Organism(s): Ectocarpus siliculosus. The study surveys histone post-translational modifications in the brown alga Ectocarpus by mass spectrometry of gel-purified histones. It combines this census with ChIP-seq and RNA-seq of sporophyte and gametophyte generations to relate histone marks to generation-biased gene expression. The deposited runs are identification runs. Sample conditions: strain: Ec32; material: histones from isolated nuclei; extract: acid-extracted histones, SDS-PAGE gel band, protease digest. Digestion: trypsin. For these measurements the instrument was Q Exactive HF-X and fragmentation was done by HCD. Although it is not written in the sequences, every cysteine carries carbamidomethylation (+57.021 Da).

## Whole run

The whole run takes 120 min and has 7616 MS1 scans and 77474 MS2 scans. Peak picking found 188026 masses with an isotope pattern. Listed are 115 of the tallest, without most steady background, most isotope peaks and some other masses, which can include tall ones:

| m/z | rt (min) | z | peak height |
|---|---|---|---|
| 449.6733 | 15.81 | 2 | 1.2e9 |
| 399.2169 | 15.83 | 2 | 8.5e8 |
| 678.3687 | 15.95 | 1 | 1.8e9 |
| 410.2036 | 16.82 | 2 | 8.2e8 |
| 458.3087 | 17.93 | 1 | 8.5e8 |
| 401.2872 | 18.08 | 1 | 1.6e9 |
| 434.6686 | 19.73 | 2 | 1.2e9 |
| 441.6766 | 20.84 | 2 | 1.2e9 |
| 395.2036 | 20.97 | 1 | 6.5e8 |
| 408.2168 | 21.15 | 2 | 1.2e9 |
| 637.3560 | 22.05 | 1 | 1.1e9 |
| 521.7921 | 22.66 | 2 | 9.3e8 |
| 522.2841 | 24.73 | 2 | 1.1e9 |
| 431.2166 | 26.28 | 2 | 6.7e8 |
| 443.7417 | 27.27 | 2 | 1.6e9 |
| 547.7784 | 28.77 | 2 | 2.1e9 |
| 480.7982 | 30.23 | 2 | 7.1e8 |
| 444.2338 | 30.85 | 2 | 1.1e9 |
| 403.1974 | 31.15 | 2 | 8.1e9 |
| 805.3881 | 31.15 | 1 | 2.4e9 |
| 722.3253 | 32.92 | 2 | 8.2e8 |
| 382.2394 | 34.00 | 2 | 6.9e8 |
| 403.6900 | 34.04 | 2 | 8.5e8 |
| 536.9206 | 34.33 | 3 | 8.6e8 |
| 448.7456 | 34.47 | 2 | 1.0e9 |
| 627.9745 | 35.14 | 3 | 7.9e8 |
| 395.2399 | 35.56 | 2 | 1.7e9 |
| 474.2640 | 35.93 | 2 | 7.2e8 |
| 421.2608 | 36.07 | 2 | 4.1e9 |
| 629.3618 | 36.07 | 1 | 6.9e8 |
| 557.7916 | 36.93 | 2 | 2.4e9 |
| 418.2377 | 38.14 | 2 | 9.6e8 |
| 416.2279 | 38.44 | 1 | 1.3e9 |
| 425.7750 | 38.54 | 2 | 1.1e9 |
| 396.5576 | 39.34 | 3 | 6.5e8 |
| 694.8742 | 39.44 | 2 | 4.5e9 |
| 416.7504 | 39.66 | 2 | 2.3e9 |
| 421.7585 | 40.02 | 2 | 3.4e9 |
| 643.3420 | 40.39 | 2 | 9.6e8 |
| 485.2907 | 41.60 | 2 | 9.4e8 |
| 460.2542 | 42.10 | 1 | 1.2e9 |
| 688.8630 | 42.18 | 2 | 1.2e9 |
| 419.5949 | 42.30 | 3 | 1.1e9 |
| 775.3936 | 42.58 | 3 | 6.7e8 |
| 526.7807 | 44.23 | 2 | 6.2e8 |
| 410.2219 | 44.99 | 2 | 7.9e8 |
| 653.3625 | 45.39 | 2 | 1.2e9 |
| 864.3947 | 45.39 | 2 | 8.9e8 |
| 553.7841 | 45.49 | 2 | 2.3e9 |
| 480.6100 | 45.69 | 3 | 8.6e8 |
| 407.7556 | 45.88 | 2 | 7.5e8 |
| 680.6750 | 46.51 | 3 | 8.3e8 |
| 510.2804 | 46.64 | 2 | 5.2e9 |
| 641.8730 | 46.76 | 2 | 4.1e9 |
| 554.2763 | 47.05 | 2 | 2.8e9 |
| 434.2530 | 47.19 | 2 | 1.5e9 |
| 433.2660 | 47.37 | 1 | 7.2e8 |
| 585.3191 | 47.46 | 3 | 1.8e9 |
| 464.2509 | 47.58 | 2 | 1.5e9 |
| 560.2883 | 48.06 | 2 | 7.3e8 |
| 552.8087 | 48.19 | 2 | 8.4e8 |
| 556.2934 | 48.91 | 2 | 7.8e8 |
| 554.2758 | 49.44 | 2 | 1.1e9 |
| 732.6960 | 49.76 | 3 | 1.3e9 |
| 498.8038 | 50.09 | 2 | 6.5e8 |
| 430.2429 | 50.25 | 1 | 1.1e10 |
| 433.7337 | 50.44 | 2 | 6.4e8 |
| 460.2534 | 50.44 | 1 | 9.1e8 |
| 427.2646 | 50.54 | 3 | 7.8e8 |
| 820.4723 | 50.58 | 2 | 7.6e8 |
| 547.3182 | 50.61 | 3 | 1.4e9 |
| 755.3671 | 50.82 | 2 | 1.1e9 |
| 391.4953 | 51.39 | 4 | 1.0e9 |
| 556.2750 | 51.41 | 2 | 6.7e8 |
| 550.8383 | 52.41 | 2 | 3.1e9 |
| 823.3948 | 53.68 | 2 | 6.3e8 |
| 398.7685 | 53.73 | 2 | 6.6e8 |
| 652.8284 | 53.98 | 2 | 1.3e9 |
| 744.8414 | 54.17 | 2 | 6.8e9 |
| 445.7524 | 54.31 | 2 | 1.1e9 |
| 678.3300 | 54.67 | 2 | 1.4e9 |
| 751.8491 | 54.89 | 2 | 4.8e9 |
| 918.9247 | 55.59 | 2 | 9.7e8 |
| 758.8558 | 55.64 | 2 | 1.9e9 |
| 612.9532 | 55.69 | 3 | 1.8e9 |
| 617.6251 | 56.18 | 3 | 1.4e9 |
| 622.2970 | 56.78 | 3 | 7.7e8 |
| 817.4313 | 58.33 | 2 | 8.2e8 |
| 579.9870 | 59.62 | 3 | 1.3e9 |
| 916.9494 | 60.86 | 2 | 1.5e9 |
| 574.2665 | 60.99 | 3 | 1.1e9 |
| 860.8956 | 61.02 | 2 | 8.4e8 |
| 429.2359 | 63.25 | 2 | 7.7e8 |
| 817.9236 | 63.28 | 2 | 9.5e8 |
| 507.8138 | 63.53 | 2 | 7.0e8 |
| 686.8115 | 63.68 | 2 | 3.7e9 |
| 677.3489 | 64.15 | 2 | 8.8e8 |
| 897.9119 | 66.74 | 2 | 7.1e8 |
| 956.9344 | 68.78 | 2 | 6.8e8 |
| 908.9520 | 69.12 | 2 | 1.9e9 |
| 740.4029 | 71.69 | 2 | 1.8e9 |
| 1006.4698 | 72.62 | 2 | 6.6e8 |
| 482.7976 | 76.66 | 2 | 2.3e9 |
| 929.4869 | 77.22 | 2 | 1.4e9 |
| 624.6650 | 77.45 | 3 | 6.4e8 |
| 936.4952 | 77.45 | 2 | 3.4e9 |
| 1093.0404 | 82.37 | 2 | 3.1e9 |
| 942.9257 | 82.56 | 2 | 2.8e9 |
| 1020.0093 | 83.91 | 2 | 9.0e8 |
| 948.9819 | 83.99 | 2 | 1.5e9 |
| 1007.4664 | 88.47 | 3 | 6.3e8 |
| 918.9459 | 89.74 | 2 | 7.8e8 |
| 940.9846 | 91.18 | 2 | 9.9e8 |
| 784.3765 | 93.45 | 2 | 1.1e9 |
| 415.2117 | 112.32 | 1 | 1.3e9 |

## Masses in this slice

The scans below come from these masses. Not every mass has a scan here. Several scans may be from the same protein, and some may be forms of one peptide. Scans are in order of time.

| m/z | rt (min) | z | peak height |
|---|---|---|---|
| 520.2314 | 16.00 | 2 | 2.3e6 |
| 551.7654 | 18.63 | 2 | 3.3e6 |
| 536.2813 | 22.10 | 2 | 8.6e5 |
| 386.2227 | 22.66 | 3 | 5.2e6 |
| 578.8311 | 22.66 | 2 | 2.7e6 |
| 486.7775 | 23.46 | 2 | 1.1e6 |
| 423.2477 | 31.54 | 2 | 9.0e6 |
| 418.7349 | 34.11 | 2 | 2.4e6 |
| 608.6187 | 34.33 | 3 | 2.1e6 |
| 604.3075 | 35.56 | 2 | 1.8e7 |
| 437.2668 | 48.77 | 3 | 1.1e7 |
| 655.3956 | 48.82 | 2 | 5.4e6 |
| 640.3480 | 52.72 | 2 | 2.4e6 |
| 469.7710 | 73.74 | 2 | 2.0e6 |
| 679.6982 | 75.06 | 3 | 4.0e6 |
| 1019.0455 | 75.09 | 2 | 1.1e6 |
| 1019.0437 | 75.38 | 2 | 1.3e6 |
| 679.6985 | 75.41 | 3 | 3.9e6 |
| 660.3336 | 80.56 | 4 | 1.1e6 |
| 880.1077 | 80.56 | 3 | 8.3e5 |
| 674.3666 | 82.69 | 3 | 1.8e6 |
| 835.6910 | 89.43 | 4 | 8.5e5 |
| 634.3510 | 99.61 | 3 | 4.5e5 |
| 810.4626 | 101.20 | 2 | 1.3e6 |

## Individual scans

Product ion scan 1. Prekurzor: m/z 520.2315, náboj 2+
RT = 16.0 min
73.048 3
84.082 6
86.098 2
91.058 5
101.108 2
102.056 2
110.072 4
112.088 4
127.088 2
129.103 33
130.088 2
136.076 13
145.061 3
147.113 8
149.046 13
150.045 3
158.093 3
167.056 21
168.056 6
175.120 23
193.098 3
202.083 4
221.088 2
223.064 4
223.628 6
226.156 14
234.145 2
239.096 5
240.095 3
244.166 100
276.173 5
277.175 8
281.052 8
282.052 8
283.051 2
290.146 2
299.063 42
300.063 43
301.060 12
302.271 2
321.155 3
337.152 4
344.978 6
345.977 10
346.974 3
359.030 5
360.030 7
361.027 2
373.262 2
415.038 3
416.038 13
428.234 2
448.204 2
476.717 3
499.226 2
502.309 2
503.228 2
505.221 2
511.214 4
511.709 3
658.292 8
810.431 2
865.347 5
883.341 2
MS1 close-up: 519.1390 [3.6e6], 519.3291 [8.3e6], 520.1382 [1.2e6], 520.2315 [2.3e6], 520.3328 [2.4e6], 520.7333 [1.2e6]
Interpretation: SGGYGGDRDR
Certainty: fairly high
Identified fragments: [(175.12, "y(1)"), (290.15, "y(2)"), (448.20, "y(8)^2"), (476.72, "y(9)^2"), (145.06, "b(2)"), (202.08, "b(3)"), (865.35, "b(9)"), (158.09, "y(1)-NH3"), (428.23, "y(3)-H2O"), (658.29, "y(6)-NH3"), (112.09, "Imm-R-NH3"), (136.08, "Imm-Y")]

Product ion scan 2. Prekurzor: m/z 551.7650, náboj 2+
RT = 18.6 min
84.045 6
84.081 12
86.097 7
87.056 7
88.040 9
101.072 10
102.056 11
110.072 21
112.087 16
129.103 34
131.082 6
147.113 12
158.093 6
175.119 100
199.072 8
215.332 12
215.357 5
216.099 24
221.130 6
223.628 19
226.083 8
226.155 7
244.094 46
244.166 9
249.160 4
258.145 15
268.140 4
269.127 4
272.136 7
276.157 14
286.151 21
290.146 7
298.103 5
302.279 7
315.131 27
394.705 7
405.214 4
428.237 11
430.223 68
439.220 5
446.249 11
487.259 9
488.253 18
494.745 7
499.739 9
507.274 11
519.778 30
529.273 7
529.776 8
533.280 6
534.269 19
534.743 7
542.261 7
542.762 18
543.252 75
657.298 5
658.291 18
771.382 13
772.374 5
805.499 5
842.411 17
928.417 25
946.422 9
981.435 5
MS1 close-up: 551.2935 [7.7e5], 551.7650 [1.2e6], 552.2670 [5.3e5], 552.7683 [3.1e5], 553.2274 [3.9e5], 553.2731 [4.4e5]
Interpretation: NEALNDRDR
Certainty: fairly high
Identified fragments: [(175.12, "y(1)"), (290.15, "y(2)"), (446.25, "y(3)"), (394.71, "y(6)^2"), (430.22, "y(7)^2"), (494.75, "y(8)^2"), (244.09, "b(2)"), (315.13, "b(3)"), (542.26, "b(5)"), (928.42, "b(8)"), (158.09, "y(1)-NH3"), (272.14, "y(2)-H2O"), (428.24, "y(3)-H2O"), (658.29, "y(5)-NH3"), (771.38, "y(6)-NH3"), (842.41, "y(7)-NH3"), (226.08, "b(2)-H2O"), (298.10, "b(3)-NH3"), (87.06, "a(1)"), (216.10, "a(2)"), (542.76, "precursor-H2O^2"), (543.25, "precursor-NH3^2"), (84.05, "Imm-E-H2O"), (86.10, "Imm-L/I"), (88.04, "Imm-D"), (102.06, "Imm-E"), (112.09, "Imm-R-NH3")]

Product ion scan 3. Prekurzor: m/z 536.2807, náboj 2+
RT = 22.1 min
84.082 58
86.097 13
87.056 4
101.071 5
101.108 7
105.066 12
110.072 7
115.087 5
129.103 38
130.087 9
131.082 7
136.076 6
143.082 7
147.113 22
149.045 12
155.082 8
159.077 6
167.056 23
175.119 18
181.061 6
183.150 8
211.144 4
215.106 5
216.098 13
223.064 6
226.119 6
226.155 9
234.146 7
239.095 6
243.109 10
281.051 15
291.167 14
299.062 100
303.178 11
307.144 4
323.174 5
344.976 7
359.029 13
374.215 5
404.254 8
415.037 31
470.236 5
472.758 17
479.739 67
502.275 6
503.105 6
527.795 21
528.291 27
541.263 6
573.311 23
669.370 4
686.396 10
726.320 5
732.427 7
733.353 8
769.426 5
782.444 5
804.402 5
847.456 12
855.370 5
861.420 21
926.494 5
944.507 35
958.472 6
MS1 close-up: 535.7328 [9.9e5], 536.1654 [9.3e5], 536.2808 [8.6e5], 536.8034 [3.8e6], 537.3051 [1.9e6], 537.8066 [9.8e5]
Interpretation: LPGASNQQTR
Certainty: high
Identified fragments: [(175.12, "y(1)"), (733.35, "y(6)"), (804.40, "y(7)"), (861.42, "y(8)"), (958.47, "y(9)"), (479.74, "y(9)^2"), (211.14, "b(2)"), (183.15, "a(2)"), (86.10, "Imm-L/I"), (87.06, "Imm-N"), (101.07, "Imm-Q")]
Another precursor seems to contribute: KPDQTVLGSK [z=2] - y(1) 147.11, b(2) 226.16, y(2) 234.15, y(3) 291.17, y(4) 404.25, y(7) 732.43, b(7) 782.44, y(8) 847.46, b(9) 926.49, y(9) 944.51

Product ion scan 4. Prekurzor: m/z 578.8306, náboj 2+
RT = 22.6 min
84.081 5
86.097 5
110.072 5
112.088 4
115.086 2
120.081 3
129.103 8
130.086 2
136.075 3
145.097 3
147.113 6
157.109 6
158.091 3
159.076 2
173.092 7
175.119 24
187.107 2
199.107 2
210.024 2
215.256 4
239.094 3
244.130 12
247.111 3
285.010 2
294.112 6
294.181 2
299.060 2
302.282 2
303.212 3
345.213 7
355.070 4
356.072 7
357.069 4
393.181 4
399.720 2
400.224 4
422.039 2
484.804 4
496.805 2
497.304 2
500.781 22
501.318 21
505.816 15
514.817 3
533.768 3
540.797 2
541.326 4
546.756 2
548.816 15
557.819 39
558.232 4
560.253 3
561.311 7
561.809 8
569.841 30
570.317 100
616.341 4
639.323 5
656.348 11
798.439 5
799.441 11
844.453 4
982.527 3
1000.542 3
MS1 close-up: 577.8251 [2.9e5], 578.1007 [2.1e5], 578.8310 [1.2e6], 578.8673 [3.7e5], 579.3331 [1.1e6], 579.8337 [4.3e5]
Interpretation: RRVEDAIAAR
Certainty: high
Identified fragments: [(175.12, "y(1)"), (501.32, "y(5)"), (616.34, "y(6)"), (844.45, "y(8)"), (1000.54, "y(9)"), (500.78, "y(9)^2"), (541.33, "b(4)"), (656.35, "b(5)"), (157.11, "y(1)-H2O"), (158.09, "y(1)-NH3"), (639.32, "b(5)-NH3"), (570.32, "precursor-NH3^2"), (86.10, "Imm-L/I"), (112.09, "Imm-R-NH3")]

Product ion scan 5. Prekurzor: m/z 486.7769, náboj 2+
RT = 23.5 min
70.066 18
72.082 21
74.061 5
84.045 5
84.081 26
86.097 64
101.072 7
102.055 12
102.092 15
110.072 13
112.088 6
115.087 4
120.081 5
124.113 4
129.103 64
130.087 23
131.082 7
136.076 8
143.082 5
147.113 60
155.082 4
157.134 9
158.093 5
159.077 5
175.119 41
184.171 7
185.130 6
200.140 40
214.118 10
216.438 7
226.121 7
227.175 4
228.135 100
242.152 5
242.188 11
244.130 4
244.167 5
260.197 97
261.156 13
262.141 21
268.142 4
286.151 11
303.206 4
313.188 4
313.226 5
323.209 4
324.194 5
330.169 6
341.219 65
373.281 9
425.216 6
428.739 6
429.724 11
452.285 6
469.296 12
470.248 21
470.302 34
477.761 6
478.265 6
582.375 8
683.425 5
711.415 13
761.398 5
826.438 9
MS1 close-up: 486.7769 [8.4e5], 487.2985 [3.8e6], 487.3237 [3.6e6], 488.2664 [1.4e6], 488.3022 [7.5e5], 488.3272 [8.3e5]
Interpretation: GVGVRLEDK
Certainty: high
Identified fragments: [(147.11, "y(1)"), (262.14, "y(2)"), (214.12, "b(3)"), (313.19, "b(4)"), (469.30, "b(5)"), (582.38, "b(6)"), (711.42, "b(7)"), (826.44, "b(8)"), (130.09, "y(1)-NH3"), (244.13, "y(2)-H2O"), (129.10, "a(2)"), (683.43, "a(7)"), (478.27, "precursor-NH3^2"), (72.08, "Imm-V"), (84.05, "Imm-E-H2O"), (84.08, "Imm-K-NH3"), (86.10, "Imm-L/I"), (102.06, "Imm-E"), (112.09, "Imm-R-NH3")]

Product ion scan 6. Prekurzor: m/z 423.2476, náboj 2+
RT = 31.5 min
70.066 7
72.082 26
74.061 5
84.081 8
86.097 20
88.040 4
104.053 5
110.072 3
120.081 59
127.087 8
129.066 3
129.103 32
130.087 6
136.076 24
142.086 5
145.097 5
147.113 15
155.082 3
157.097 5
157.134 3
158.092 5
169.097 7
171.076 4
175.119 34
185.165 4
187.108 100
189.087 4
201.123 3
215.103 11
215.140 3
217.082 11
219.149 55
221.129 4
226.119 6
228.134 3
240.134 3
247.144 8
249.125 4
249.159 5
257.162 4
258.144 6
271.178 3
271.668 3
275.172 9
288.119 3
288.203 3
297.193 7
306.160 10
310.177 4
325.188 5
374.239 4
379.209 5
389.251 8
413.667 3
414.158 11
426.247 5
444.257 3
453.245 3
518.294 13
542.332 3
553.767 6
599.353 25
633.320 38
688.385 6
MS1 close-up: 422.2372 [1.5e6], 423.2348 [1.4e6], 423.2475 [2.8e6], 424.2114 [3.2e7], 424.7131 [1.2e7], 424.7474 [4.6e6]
Interpretation: FVGPAVQK
Certainty: high
Identified fragments: [(147.11, "y(1)"), (275.17, "y(2)"), (374.24, "y(3)"), (542.33, "y(5)"), (271.67, "y(5)^2"), (599.35, "y(6)"), (247.14, "b(2)"), (129.10, "y(1)-H2O"), (130.09, "y(1)-NH3"), (257.16, "y(2)-H2O"), (258.14, "y(2)-NH3"), (219.15, "a(2)"), (226.12, "internal-GPA"), (325.19, "internal-VGPA"), (70.07, "Imm-P"), (72.08, "Imm-V"), (84.08, "Imm-K-NH3"), (120.08, "Imm-F")]

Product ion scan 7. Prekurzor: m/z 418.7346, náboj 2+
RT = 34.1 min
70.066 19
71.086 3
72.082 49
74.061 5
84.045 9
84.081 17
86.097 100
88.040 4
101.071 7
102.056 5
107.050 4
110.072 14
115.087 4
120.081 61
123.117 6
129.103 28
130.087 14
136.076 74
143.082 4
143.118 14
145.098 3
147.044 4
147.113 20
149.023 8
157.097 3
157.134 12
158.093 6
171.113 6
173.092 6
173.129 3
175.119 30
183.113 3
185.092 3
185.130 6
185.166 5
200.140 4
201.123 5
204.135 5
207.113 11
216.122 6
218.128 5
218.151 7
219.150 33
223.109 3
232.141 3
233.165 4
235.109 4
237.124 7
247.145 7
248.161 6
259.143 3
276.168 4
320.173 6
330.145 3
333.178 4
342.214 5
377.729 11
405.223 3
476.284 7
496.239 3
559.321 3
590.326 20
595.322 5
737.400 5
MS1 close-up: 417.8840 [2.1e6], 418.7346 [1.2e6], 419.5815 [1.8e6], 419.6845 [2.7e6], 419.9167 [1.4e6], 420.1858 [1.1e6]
Interpretation: VFNSLTR
Certainty: high
Identified fragments: [(175.12, "y(1)"), (276.17, "y(2)"), (476.28, "y(4)"), (590.33, "y(5)"), (737.40, "y(6)"), (247.15, "b(2)"), (158.09, "y(1)-NH3"), (259.14, "y(2)-NH3"), (219.15, "a(2)"), (173.13, "internal-SL-CO"), (183.11, "internal-SL-H2O"), (201.12, "internal-SL"), (72.08, "Imm-V"), (74.06, "Imm-T"), (86.10, "Imm-L/I"), (120.08, "Imm-F")]

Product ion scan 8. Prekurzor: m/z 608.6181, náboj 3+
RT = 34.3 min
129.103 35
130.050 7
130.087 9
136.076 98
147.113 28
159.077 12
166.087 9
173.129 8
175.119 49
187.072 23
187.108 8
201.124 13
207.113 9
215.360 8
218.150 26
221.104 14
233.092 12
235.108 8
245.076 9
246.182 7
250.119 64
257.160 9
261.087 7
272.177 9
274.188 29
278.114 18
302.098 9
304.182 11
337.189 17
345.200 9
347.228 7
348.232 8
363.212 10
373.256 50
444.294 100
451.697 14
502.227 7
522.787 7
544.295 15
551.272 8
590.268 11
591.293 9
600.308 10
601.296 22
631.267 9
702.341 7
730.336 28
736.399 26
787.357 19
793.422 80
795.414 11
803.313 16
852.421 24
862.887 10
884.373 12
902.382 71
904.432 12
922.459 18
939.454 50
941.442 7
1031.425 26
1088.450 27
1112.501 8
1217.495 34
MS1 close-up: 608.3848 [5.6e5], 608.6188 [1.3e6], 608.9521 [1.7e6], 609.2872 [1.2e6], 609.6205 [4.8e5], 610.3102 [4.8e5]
Interpretation: VSREEEGDEGEYAVVR
Certainty: high
Identified fragments: [(175.12, "y(1)"), (274.19, "y(2)"), (373.26, "y(3)"), (444.29, "y(4)"), (304.18, "y(5)^2"), (736.40, "y(6)"), (793.42, "y(7)"), (922.46, "y(8)"), (862.89, "y(15)^2"), (187.11, "b(2)"), (601.30, "b(5)"), (730.34, "b(6)"), (787.36, "b(7)"), (902.38, "b(8)"), (451.70, "b(8)^2"), (1031.43, "b(9)"), (1088.45, "b(10)"), (1217.50, "b(11)"), (257.16, "y(2)-NH3"), (884.37, "b(8)-H2O"), (702.34, "a(6)"), (159.08, "internal-EG-CO"), (187.07, "internal-EG"), (207.11, "internal-YA-CO"), (235.11, "internal-YA"), (245.08, "internal-DE"), (302.10, "internal-EGD"), (502.23, "internal-SREE"), (136.08, "Imm-Y")]

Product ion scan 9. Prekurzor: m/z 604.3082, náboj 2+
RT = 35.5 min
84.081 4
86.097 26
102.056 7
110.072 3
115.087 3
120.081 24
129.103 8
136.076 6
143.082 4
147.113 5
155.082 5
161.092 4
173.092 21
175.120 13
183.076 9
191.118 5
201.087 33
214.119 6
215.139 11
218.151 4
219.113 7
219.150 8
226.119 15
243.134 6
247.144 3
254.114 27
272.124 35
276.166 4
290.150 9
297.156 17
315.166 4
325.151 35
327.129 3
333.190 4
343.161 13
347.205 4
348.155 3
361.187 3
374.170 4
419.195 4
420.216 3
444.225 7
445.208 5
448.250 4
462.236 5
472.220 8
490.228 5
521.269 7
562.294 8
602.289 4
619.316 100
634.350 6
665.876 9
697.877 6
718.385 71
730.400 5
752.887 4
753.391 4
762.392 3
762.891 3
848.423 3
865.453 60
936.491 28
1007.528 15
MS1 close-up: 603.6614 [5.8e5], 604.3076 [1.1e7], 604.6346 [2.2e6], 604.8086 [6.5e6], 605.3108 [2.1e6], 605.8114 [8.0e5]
Interpretation: EAAAFVGNTATR
Certainty: high
Identified fragments: [(175.12, "y(1)"), (276.17, "y(2)"), (347.21, "y(3)"), (448.25, "y(4)"), (562.29, "y(5)"), (619.32, "y(6)"), (718.39, "y(7)"), (865.45, "y(8)"), (936.49, "y(9)"), (1007.53, "y(10)"), (201.09, "b(2)"), (272.12, "b(3)"), (343.16, "b(4)"), (490.23, "b(5)"), (602.29, "y(6)-NH3"), (848.42, "y(8)-NH3"), (183.08, "b(2)-H2O"), (254.11, "b(3)-H2O"), (325.15, "b(4)-H2O"), (472.22, "b(5)-H2O"), (102.06, "a(1)"), (173.09, "a(2)"), (315.17, "a(4)"), (462.24, "a(5)"), (115.09, "internal-AA-CO"), (143.08, "internal-AA"), (191.12, "internal-AF-CO"), (214.12, "internal-AAA"), (219.11, "internal-AF"), (219.15, "internal-FV-CO"), (247.14, "internal-FV"), (290.15, "internal-AAF"), (361.19, "internal-AAAF"), (120.08, "Imm-F")]

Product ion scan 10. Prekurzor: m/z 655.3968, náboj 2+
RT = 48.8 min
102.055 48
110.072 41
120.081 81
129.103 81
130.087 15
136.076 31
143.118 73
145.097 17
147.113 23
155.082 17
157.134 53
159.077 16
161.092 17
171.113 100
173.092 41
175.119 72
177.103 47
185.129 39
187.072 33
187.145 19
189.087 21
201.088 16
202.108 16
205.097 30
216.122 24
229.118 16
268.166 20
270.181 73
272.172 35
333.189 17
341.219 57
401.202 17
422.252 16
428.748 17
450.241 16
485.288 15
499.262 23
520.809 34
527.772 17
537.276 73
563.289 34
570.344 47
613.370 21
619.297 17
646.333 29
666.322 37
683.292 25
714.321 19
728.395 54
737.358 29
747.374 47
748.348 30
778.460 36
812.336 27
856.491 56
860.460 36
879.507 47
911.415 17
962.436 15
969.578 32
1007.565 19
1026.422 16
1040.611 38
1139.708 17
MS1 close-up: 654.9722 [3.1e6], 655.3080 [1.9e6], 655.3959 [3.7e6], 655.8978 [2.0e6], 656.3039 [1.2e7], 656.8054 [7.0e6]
Interpretation: AVVALKDEVLPR
Certainty: high
Identified fragments: [(175.12, "y(1)"), (272.17, "y(2)"), (613.37, "y(5)"), (728.40, "y(6)"), (856.49, "y(7)"), (428.75, "y(7)^2"), (969.58, "y(8)"), (485.29, "y(8)^2"), (1040.61, "y(9)"), (520.81, "y(9)^2"), (570.34, "y(10)^2"), (171.11, "b(2)"), (270.18, "b(3)"), (341.22, "b(4)"), (143.12, "a(2)"), (102.06, "Imm-E")]
Another precursor seems to contribute: GFVGSHEPVGEEAEGFASR [z=3] - b(2) 205.10, y(3) 333.19, y(5) 537.28, y(6) 666.32, b(7) 714.32, y(7) 737.36

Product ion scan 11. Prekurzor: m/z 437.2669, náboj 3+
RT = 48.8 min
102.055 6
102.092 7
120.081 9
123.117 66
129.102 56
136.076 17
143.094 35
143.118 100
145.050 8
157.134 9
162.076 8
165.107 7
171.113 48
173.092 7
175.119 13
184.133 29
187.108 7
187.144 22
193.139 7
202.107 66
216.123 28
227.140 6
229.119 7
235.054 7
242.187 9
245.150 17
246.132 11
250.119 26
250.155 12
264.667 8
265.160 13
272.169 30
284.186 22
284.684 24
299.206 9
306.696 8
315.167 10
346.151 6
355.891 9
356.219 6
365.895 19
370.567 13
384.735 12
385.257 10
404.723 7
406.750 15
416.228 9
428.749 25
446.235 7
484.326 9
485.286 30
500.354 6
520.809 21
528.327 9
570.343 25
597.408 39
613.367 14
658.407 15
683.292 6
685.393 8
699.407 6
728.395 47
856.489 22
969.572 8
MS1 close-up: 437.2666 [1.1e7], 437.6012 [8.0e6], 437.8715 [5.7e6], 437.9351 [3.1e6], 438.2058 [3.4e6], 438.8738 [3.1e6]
Same neutral mass as scan 10, in a different charge state and at about the same time. Recurring here: scan 10's y(5), y(6), y(7), y(7)^2, y(8), y(8)^2, y(9)^2 and y(10)^2.
Interpretation: AVVALKDEVLPR
Certainty: high
Identified fragments: [(175.12, "y(1)"), (272.17, "y(2)"), (385.26, "y(3)"), (484.33, "y(4)"), (613.37, "y(5)"), (728.40, "y(6)"), (856.49, "y(7)"), (428.75, "y(7)^2"), (969.57, "y(8)"), (485.29, "y(8)^2"), (520.81, "y(9)^2"), (570.34, "y(10)^2"), (171.11, "b(2)"), (143.12, "a(2)"), (242.19, "a(3)"), (102.06, "Imm-E")]

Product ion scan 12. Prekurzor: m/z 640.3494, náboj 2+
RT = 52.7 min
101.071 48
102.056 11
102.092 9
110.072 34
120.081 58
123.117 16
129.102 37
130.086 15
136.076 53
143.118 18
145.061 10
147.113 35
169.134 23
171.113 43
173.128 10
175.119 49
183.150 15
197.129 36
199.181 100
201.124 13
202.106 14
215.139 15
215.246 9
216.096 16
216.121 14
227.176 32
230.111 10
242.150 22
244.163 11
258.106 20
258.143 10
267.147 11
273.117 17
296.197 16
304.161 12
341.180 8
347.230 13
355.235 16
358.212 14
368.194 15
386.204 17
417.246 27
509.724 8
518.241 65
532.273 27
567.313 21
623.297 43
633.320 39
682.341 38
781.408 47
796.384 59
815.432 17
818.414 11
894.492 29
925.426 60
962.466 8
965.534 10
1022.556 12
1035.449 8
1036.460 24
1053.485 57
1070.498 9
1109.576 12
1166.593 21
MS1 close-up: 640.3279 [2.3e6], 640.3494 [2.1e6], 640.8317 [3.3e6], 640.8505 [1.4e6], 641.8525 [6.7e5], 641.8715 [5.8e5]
Interpretation: LGSGALVDGYTVK
Certainty: high
Identified fragments: [(147.11, "y(1)"), (347.23, "y(3)"), (567.31, "y(5)"), (682.34, "y(6)"), (781.41, "y(7)"), (894.49, "y(8)"), (965.53, "y(9)"), (1022.56, "y(10)"), (1109.58, "y(11)"), (1166.59, "y(12)"), (171.11, "b(2)"), (258.14, "b(3)"), (386.20, "b(5)"), (129.10, "y(1)-H2O"), (130.09, "y(1)-NH3"), (368.19, "b(5)-H2O"), (143.12, "a(2)"), (216.10, "internal-SGA"), (242.15, "internal-GAL"), (273.12, "internal-GSGA"), (136.08, "Imm-Y")]
Another precursor seems to contribute: LLQEYTDIER [z=2] - y(1) 175.12, b(2) 227.18, y(2) 304.16, b(3) 355.24, y(3) 417.25, y(4) 532.27, y(5) 633.32, y(6) 796.38, y(7) 925.43, y(8) 1053.49

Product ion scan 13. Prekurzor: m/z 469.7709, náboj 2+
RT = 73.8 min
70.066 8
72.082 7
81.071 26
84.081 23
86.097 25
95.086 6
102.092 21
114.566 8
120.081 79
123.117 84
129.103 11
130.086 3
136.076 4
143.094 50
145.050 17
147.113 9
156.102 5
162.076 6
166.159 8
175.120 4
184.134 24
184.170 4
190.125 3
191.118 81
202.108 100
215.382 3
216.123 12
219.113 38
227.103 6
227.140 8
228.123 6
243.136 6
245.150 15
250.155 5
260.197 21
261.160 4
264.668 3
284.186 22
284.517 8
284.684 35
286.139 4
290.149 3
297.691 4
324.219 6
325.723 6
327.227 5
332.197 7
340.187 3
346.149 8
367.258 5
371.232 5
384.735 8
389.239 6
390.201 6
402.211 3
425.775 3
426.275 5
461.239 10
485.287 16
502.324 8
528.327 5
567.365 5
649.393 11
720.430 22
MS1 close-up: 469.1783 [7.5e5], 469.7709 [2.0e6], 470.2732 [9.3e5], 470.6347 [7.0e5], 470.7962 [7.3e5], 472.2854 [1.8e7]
Interpretation: AFAFLELK
Certainty: high
Identified fragments: [(147.11, "y(1)"), (260.20, "y(2)"), (389.24, "y(3)"), (502.32, "y(4)"), (649.39, "y(5)"), (720.43, "y(6)"), (219.11, "b(2)"), (290.15, "b(3)"), (129.10, "y(1)-H2O"), (130.09, "y(1)-NH3"), (371.23, "y(3)-H2O"), (191.12, "a(2)"), (332.20, "internal-AFL"), (390.20, "internal-FLE"), (461.24, "internal-AFLE"), (84.08, "Imm-K-NH3"), (86.10, "Imm-L/I"), (120.08, "Imm-F")]

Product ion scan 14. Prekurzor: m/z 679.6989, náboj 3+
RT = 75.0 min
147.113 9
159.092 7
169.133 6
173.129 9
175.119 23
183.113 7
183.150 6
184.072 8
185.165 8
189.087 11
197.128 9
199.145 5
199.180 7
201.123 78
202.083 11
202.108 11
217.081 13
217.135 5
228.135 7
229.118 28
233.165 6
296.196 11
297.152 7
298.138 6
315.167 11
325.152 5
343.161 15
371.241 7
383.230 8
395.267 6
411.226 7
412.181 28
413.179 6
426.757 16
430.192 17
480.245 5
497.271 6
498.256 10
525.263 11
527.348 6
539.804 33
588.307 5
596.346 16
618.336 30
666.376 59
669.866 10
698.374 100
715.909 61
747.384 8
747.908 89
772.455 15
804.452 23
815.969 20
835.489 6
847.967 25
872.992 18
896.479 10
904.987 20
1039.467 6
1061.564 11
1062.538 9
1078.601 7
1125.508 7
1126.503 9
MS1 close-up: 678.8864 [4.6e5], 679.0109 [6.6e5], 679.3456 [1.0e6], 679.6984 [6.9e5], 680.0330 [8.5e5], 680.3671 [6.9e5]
Interpretation: DLNSLVGM(+15.99)LPEPVERPVR
Certainty: high
Identified fragments: [(175.12, "y(1)"), (371.24, "y(3)"), (426.76, "y(7)^2"), (1078.60, "y(9)"), (539.80, "y(9)^2"), (596.35, "y(10)^2"), (669.87, "y(11)^2"), (698.37, "y(12)^2"), (747.91, "y(13)^2"), (804.45, "y(14)^2"), (847.97, "y(15)^2"), (904.99, "y(16)^2"), (229.12, "b(2)"), (343.16, "b(3)"), (430.19, "b(4)"), (666.38, "y(12)-CH4SO^2"), (715.91, "y(13)-CH4SO^2"), (772.46, "y(14)-CH4SO^2"), (815.97, "y(15)-CH4SO^2"), (872.99, "y(16)-CH4SO^2"), (896.48, "y(16)-NH3^2"), (325.15, "b(3)-H2O"), (412.18, "b(4)-H2O"), (525.26, "b(5)-H2O"), (201.12, "a(2)"), (315.17, "a(3)"), (169.13, "internal-PV-CO"), (184.07, "internal-NS-H2O"), (197.13, "internal-PV"), (202.08, "internal-NS"), (228.14, "internal-LN")]

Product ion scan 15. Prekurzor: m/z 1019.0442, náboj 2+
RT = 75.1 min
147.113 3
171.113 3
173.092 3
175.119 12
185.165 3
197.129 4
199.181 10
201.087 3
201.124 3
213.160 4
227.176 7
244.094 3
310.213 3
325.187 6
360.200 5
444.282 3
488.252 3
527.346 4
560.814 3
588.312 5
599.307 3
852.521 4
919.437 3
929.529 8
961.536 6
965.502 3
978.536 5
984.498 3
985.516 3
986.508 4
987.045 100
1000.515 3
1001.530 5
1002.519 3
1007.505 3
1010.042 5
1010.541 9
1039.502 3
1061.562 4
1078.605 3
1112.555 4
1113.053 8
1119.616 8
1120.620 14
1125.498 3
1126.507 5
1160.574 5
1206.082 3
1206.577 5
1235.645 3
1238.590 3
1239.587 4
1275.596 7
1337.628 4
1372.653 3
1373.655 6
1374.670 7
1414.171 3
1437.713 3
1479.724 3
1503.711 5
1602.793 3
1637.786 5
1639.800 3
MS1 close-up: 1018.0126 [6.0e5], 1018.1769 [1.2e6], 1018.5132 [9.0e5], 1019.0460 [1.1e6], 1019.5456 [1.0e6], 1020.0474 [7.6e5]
Interpretation: DLNSLVGM(+15.99)LPEPVERPVR
Certainty: fairly high
Identified fragments: [(175.12, "y(1)"), (527.35, "y(4)"), (852.52, "y(7)"), (1078.61, "y(9)"), (961.54, "y(17)^2"), (1061.56, "y(9)-NH3"), (1039.50, "b(10)-NH3"), (201.12, "a(2)"), (987.05, "precursor-CH4SO^2"), (1010.04, "precursor-H2O^2"), (1010.54, "precursor-NH3^2")]

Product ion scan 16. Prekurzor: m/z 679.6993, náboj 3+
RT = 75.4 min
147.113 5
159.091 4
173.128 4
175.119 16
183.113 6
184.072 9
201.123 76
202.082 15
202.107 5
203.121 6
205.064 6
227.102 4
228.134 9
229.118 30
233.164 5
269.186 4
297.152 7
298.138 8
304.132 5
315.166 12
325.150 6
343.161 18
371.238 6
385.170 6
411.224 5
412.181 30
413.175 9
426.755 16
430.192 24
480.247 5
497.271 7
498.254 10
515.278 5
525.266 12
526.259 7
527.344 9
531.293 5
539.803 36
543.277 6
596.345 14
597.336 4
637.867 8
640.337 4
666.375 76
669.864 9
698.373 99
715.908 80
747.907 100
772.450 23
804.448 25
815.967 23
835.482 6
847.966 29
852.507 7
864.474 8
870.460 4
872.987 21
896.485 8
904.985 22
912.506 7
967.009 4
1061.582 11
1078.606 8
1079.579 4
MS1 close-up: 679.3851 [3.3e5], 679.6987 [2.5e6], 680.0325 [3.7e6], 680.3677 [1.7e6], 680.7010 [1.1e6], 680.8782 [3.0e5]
The same precursor as scan 14 and at about the same time. The peaks in common include that scan's y(9)^2, y(10)^2, y(11)^2, y(12)^2, y(13)^2, y(14)^2, y(15)^2 and y(16)^2.
Interpretation: DLNSLVGM(+15.99)LPEPVERPVR
Certainty: high
Identified fragments: [(175.12, "y(1)"), (371.24, "y(3)"), (527.34, "y(4)"), (852.51, "y(7)"), (426.76, "y(7)^2"), (1078.61, "y(9)"), (539.80, "y(9)^2"), (596.35, "y(10)^2"), (669.86, "y(11)^2"), (698.37, "y(12)^2"), (747.91, "y(13)^2"), (804.45, "y(14)^2"), (847.97, "y(15)^2"), (904.99, "y(16)^2"), (229.12, "b(2)"), (343.16, "b(3)"), (430.19, "b(4)"), (543.28, "b(5)"), (835.48, "y(7)-NH3"), (1061.58, "y(9)-NH3"), (531.29, "y(9)-NH3^2"), (637.87, "y(11)-CH4SO^2"), (666.38, "y(12)-CH4SO^2"), (715.91, "y(13)-CH4SO^2"), (772.45, "y(14)-CH4SO^2"), (815.97, "y(15)-CH4SO^2"), (872.99, "y(16)-CH4SO^2"), (325.15, "b(3)-H2O"), (412.18, "b(4)-H2O"), (525.27, "b(5)-H2O"), (201.12, "a(2)"), (315.17, "a(3)"), (515.28, "a(5)"), (184.07, "internal-NS-H2O"), (202.08, "internal-NS"), (205.06, "internal-GM(+15.99)"), (227.10, "internal-PE"), (228.13, "internal-LN"), (304.13, "internal-VGM(+15.99)")]

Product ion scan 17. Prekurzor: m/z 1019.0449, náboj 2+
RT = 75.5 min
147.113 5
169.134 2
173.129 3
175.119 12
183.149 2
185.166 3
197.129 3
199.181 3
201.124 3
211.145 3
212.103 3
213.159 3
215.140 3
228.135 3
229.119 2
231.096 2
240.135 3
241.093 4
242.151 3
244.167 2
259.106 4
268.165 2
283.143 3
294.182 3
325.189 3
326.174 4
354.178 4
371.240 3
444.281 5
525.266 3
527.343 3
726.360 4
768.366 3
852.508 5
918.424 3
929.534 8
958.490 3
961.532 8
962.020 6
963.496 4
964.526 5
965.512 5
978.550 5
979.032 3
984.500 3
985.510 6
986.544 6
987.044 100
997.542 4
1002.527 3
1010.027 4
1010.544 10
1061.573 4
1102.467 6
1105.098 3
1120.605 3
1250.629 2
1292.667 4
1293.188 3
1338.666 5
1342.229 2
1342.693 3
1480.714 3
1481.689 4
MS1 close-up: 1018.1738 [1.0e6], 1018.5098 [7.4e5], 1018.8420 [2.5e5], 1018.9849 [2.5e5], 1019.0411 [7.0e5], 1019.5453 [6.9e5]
Same neutral mass as scan 14, at another charge and at about the same time. The peaks in common include scan 14's b(2), y(1) and y(3).
Interpretation: DLNSLVGM(+15.99)LPEPVERPVR
Certainty: fairly high
Identified fragments: [(175.12, "y(1)"), (371.24, "y(3)"), (527.34, "y(4)"), (852.51, "y(7)"), (961.53, "y(17)^2"), (229.12, "b(2)"), (964.53, "y(8)-NH3"), (1061.57, "y(9)-NH3"), (929.53, "y(17)-CH4SO^2"), (525.27, "b(5)-H2O"), (201.12, "a(2)"), (987.04, "precursor-CH4SO^2")]

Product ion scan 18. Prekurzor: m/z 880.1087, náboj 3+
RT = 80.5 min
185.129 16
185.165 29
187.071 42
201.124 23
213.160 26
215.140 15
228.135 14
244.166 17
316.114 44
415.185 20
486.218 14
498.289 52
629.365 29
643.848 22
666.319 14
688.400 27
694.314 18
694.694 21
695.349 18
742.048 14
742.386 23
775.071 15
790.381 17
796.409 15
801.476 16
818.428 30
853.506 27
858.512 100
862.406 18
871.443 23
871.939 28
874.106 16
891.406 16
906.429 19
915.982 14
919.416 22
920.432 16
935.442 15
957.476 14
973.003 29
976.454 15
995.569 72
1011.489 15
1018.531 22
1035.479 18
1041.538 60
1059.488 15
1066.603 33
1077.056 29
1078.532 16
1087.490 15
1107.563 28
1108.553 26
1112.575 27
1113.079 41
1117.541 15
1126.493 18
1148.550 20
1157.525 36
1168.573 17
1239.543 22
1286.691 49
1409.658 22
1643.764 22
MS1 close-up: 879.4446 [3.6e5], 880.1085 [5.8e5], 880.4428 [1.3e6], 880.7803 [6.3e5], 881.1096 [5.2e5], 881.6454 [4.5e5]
Interpretation: GEEVAAHDESTLLGYAHGLATEVLR
Certainty: high
Identified fragments: [(688.40, "y(6)"), (801.48, "y(7)"), (858.51, "y(8)"), (995.57, "y(9)"), (498.29, "y(9)^2"), (1066.60, "y(10)"), (1286.69, "y(12)"), (643.85, "y(12)^2"), (973.00, "y(18)^2"), (1041.54, "y(19)^2"), (1077.06, "y(20)^2"), (1112.58, "y(21)^2"), (775.07, "y(22)^3"), (187.07, "b(2)"), (316.11, "b(3)"), (415.19, "b(4)"), (486.22, "b(5)"), (694.31, "b(7)"), (1239.54, "b(12)"), (1409.66, "b(14)"), (1643.76, "b(16)"), (919.42, "b(18)^2"), (1011.49, "b(20)^2"), (1117.54, "b(22)-H2O^2"), (666.32, "a(7)"), (874.11, "precursor-H2O^3"), (185.13, "internal-LA"), (185.17, "internal-VL-CO"), (213.16, "internal-VL"), (215.14, "internal-TL"), (1113.08, "y(21)^2 isotope")]

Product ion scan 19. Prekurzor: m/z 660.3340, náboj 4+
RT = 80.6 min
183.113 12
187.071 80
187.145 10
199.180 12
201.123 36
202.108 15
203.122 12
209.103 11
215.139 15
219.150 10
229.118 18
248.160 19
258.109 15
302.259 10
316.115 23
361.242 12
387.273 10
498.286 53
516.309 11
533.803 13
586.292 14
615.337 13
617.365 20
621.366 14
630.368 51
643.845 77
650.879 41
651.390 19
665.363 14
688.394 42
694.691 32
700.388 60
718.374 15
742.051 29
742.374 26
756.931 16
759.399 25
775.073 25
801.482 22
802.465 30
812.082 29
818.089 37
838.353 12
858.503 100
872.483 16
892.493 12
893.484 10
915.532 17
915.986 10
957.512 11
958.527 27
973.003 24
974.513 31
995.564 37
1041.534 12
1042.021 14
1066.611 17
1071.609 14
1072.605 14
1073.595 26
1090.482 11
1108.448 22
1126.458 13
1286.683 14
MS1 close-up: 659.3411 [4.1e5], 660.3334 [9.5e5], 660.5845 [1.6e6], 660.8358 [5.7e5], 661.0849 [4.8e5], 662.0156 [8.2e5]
The same neutral mass as scan 18, at another charge and at about the same time. Recurring here: scan 18's y(9), y(9)^2, y(10), y(12), y(12)^2, y(18)^2, y(19)^2 and y(22)^3.
Interpretation: GEEVAAHDESTLLGYAHGLATEVLR
Certainty: high
Identified fragments: [(387.27, "y(3)"), (516.31, "y(4)"), (617.37, "y(5)"), (688.39, "y(6)"), (801.48, "y(7)"), (858.50, "y(8)"), (995.56, "y(9)"), (498.29, "y(9)^2"), (1066.61, "y(10)"), (533.80, "y(10)^2"), (615.34, "y(11)^2"), (1286.68, "y(12)"), (643.85, "y(12)^2"), (700.39, "y(13)^2"), (756.93, "y(14)^2"), (973.00, "y(18)^2"), (1041.53, "y(19)^2"), (694.69, "y(19)^3"), (718.37, "y(20)^3"), (742.05, "y(21)^3"), (775.07, "y(22)^3"), (818.09, "y(23)^3"), (187.07, "b(2)"), (316.12, "b(3)"), (1126.46, "b(11)"), (1108.45, "b(11)-H2O"), (187.15, "internal-TL-CO"), (201.12, "internal-EV-CO"), (209.10, "internal-AH"), (215.14, "internal-TL"), (229.12, "internal-EV")]

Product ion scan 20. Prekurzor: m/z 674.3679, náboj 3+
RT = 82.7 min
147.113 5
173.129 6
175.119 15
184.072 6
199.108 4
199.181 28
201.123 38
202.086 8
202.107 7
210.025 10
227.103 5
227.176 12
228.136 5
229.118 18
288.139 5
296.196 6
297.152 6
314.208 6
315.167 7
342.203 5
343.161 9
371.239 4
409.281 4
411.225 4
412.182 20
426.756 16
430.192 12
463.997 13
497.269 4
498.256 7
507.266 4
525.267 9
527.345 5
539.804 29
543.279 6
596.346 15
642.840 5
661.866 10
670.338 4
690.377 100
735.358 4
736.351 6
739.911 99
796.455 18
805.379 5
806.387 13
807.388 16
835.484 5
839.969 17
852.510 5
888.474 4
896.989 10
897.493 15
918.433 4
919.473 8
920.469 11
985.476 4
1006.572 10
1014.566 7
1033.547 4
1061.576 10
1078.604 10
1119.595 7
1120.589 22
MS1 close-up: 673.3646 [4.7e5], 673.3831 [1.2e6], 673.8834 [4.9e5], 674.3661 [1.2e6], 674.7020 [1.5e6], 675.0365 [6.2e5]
Against scan 15, the neutral mass is about 15.99 Da lighter. Shared peaks include scan 15's y(1), y(4), y(7) and y(9).
Interpretation: DLNSLVGMLPEPVERPVR
Certainty: high
Identified fragments: [(175.12, "y(1)"), (371.24, "y(3)"), (527.35, "y(4)"), (852.51, "y(7)"), (426.76, "y(7)^2"), (1078.60, "y(9)"), (539.80, "y(9)^2"), (596.35, "y(10)^2"), (661.87, "y(11)^2"), (690.38, "y(12)^2"), (739.91, "y(13)^2"), (796.46, "y(14)^2"), (839.97, "y(15)^2"), (896.99, "y(16)^2"), (229.12, "b(2)"), (343.16, "b(3)"), (430.19, "b(4)"), (543.28, "b(5)"), (835.48, "y(7)-NH3"), (1061.58, "y(9)-NH3"), (888.47, "y(16)-NH3^2"), (412.18, "b(4)-H2O"), (525.27, "b(5)-H2O"), (201.12, "a(2)"), (315.17, "a(3)"), (199.11, "internal-PE-CO"), (227.10, "internal-PE"), (228.14, "internal-LN"), (288.14, "internal-VGM"), (897.49, "y(16)^2 isotope")]

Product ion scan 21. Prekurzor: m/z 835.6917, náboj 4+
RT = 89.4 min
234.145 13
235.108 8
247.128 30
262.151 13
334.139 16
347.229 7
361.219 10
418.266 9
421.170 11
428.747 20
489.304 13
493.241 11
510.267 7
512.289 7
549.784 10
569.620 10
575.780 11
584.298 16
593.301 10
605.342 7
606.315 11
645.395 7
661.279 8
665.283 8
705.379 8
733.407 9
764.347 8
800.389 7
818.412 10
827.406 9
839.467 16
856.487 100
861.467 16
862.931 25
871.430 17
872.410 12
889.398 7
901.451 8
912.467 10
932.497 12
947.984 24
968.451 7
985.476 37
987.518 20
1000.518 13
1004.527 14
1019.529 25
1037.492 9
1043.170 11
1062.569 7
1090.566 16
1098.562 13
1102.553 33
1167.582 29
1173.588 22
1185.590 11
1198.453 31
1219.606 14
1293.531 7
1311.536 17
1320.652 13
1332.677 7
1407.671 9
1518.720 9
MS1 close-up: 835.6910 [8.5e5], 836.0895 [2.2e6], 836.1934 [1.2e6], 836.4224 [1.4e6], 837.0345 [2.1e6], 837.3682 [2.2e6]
Interpretation: ALRPSNFDVKPDDPTAVALLEASAQQMLVSR
Certainty: high
Identified fragments: [(262.15, "y(2)"), (361.22, "y(3)"), (605.34, "y(5)"), (733.41, "y(6)"), (861.47, "y(7)"), (932.50, "y(8)"), (1019.53, "y(9)"), (510.27, "y(9)^2"), (1090.57, "y(10)"), (1219.61, "y(11)"), (901.45, "b(8)"), (1000.52, "b(9)"), (827.41, "b(15)^2"), (862.93, "b(16)^2"), (912.47, "b(17)^2"), (947.98, "b(18)^2"), (1004.53, "b(19)^2"), (818.41, "b(15)-H2O^2")]

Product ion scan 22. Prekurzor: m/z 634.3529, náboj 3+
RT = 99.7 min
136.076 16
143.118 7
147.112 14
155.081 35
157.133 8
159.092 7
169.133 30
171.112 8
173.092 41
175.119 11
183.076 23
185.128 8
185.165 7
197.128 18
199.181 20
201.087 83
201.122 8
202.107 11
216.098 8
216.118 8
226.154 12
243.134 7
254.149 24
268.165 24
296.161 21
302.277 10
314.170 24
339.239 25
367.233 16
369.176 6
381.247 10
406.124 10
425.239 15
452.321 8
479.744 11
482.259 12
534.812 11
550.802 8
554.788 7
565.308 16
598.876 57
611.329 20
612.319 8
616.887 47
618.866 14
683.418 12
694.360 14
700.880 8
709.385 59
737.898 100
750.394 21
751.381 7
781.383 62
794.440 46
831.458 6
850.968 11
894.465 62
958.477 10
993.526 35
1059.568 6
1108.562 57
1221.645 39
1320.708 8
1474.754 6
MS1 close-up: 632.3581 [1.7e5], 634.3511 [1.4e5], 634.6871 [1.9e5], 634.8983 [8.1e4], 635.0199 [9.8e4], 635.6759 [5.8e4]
Interpretation: EAILGPVLDVLSEFRDK
Certainty: high
Identified fragments: [(147.11, "y(1)"), (565.31, "y(4)"), (781.38, "y(6)"), (894.47, "y(7)"), (993.53, "y(8)"), (1108.56, "y(9)"), (554.79, "y(9)^2"), (1221.65, "y(10)"), (611.33, "y(10)^2"), (1320.71, "y(11)"), (709.39, "y(12)^2"), (737.90, "y(13)^2"), (794.44, "y(14)^2"), (201.09, "b(2)"), (314.17, "b(3)"), (700.88, "y(12)-NH3^2"), (183.08, "b(2)-H2O"), (296.16, "b(3)-H2O"), (173.09, "a(2)"), (143.12, "internal-LG-CO"), (155.08, "internal-GP"), (157.13, "internal-AI-CO"), (169.13, "internal-PV-CO"), (171.11, "internal-LG"), (185.13, "internal-AI"), (197.13, "internal-PV"), (201.12, "internal-LS"), (254.15, "internal-GPV"), (268.17, "internal-LGP"), (367.23, "internal-LGPV"), (381.25, "internal-ILGP"), (425.24, "internal-PVLD")]

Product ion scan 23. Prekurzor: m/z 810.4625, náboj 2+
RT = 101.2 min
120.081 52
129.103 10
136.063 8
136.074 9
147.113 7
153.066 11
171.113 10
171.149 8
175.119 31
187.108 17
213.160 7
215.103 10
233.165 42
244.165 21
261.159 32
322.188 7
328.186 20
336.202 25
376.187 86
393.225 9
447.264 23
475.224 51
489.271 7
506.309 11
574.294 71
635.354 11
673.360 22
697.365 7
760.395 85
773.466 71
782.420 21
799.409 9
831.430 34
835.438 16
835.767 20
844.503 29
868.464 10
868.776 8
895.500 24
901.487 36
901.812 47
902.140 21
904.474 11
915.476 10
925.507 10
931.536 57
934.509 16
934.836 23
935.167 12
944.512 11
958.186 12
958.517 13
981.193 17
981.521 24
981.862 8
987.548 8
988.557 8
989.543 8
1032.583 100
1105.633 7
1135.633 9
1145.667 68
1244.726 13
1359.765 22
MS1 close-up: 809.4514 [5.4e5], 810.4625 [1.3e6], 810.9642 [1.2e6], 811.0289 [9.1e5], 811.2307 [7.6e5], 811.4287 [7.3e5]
Interpretation: FLDVLTSAPQLLFR
Certainty: high
Identified fragments: [(175.12, "y(1)"), (322.19, "y(2)"), (773.47, "y(6)"), (844.50, "y(7)"), (931.54, "y(8)"), (1032.58, "y(9)"), (1145.67, "y(10)"), (1244.73, "y(11)"), (1359.77, "y(12)"), (261.16, "b(2)"), (376.19, "b(3)"), (944.51, "b(9)"), (233.17, "a(2)"), (187.11, "internal-DV-CO"), (213.16, "internal-VL"), (215.10, "internal-DV"), (328.19, "internal-LDV"), (120.08, "Imm-F")]

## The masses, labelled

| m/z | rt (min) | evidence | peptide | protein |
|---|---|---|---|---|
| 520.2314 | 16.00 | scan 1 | SGGYGGDRDR | RRM domain-containing protein (D8LEZ9) |
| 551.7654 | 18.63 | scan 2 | NEALNDRDR | RRM domain-containing protein (D8LEZ9) |
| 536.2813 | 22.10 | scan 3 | LPGASNQQTR | RRM domain-containing protein (D8LEZ9) |
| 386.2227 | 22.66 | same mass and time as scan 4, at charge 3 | RRVEDAIAAR | Uncharacterized protein (D8LJB3) |
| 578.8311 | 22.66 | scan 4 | RRVEDAIAAR | Uncharacterized protein (D8LJB3) |
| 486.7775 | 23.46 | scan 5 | GVGVRLEDK | CYSRS |
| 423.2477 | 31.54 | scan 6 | FVGPAVQK | Uncharacterized protein (D8LJB3) |
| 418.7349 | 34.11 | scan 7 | VFNSLTR | CYSRS |
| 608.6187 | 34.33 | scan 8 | VSREEEGDEGEYAVVR | GST N-terminal domain-containing protein (D7FU12) |
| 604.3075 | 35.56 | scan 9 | EAAAFVGNTATR | Uncharacterized protein (D8LJB3) |
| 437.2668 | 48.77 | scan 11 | AVVALKDEVLPR | Uncharacterized protein (D8LJB3) |
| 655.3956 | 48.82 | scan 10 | AVVALKDEVLPR | Uncharacterized protein (D8LJB3) |
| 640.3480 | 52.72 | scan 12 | LGSGALVDGYTVK | GST N-terminal domain-containing protein (D7FU12) |
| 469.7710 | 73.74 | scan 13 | AFAFLELK | RRM domain-containing protein (D8LEZ9) |
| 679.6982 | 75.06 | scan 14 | DLNSLVGM(+15.99)LPEPVERPVR | Uncharacterized protein (D8LJB3) |
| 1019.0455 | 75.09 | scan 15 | DLNSLVGM(+15.99)LPEPVERPVR | Uncharacterized protein (D8LJB3) |
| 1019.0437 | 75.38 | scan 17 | DLNSLVGM(+15.99)LPEPVERPVR | Uncharacterized protein (D8LJB3) |
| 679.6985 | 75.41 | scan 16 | DLNSLVGM(+15.99)LPEPVERPVR | Uncharacterized protein (D8LJB3) |
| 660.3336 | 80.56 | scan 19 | GEEVAAHDESTLLGYAHGLATEVLR | Uncharacterized protein (D8LJB3) |
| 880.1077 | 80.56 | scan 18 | GEEVAAHDESTLLGYAHGLATEVLR | Uncharacterized protein (D8LJB3) |
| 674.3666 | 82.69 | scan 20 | DLNSLVGMLPEPVERPVR | Uncharacterized protein (D8LJB3) |
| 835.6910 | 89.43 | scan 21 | ALRPSNFDVKPDDPTAVALLEASAQQMLVSR | RRM domain-containing protein (D8LEZ9) |
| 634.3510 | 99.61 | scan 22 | EAILGPVLDVLSEFRDK | CYSRS |
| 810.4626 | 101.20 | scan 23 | FLDVLTSAPQLLFR | GST N-terminal domain-containing protein (D7FU12) |

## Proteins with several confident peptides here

- Scans 1, 2, 3, 13 and 21: 5 peptides of RRM domain-containing protein (Esi_0014_0161, D8LEZ9). These scans cover residues 134-143, 172-180, 189-219, 235-244 and 293-300 of its 636 residues.
- Scans 4, 6, 9, 10, 11, 14, 15, 16, 17, 18, 19 and 20: 6 peptides of Uncharacterized protein (Esi_0024_0181, D8LJB3). These scans cover residues 209-233, 238-275, 294-305 and 319-328 of its 349 residues.
- Scans 5, 7 and 22: 3 peptides of cysteine--tRNA ligase (CYSRS, D7FZ67). These scans cover residues 42-48, 502-518 and 545-553 of its 663 residues.
- Scans 8, 12 and 23: 3 peptides of GST N-terminal domain-containing protein (Esi_0262_0037, D7FU12). These scans cover residues 62-104 of its 322 residues.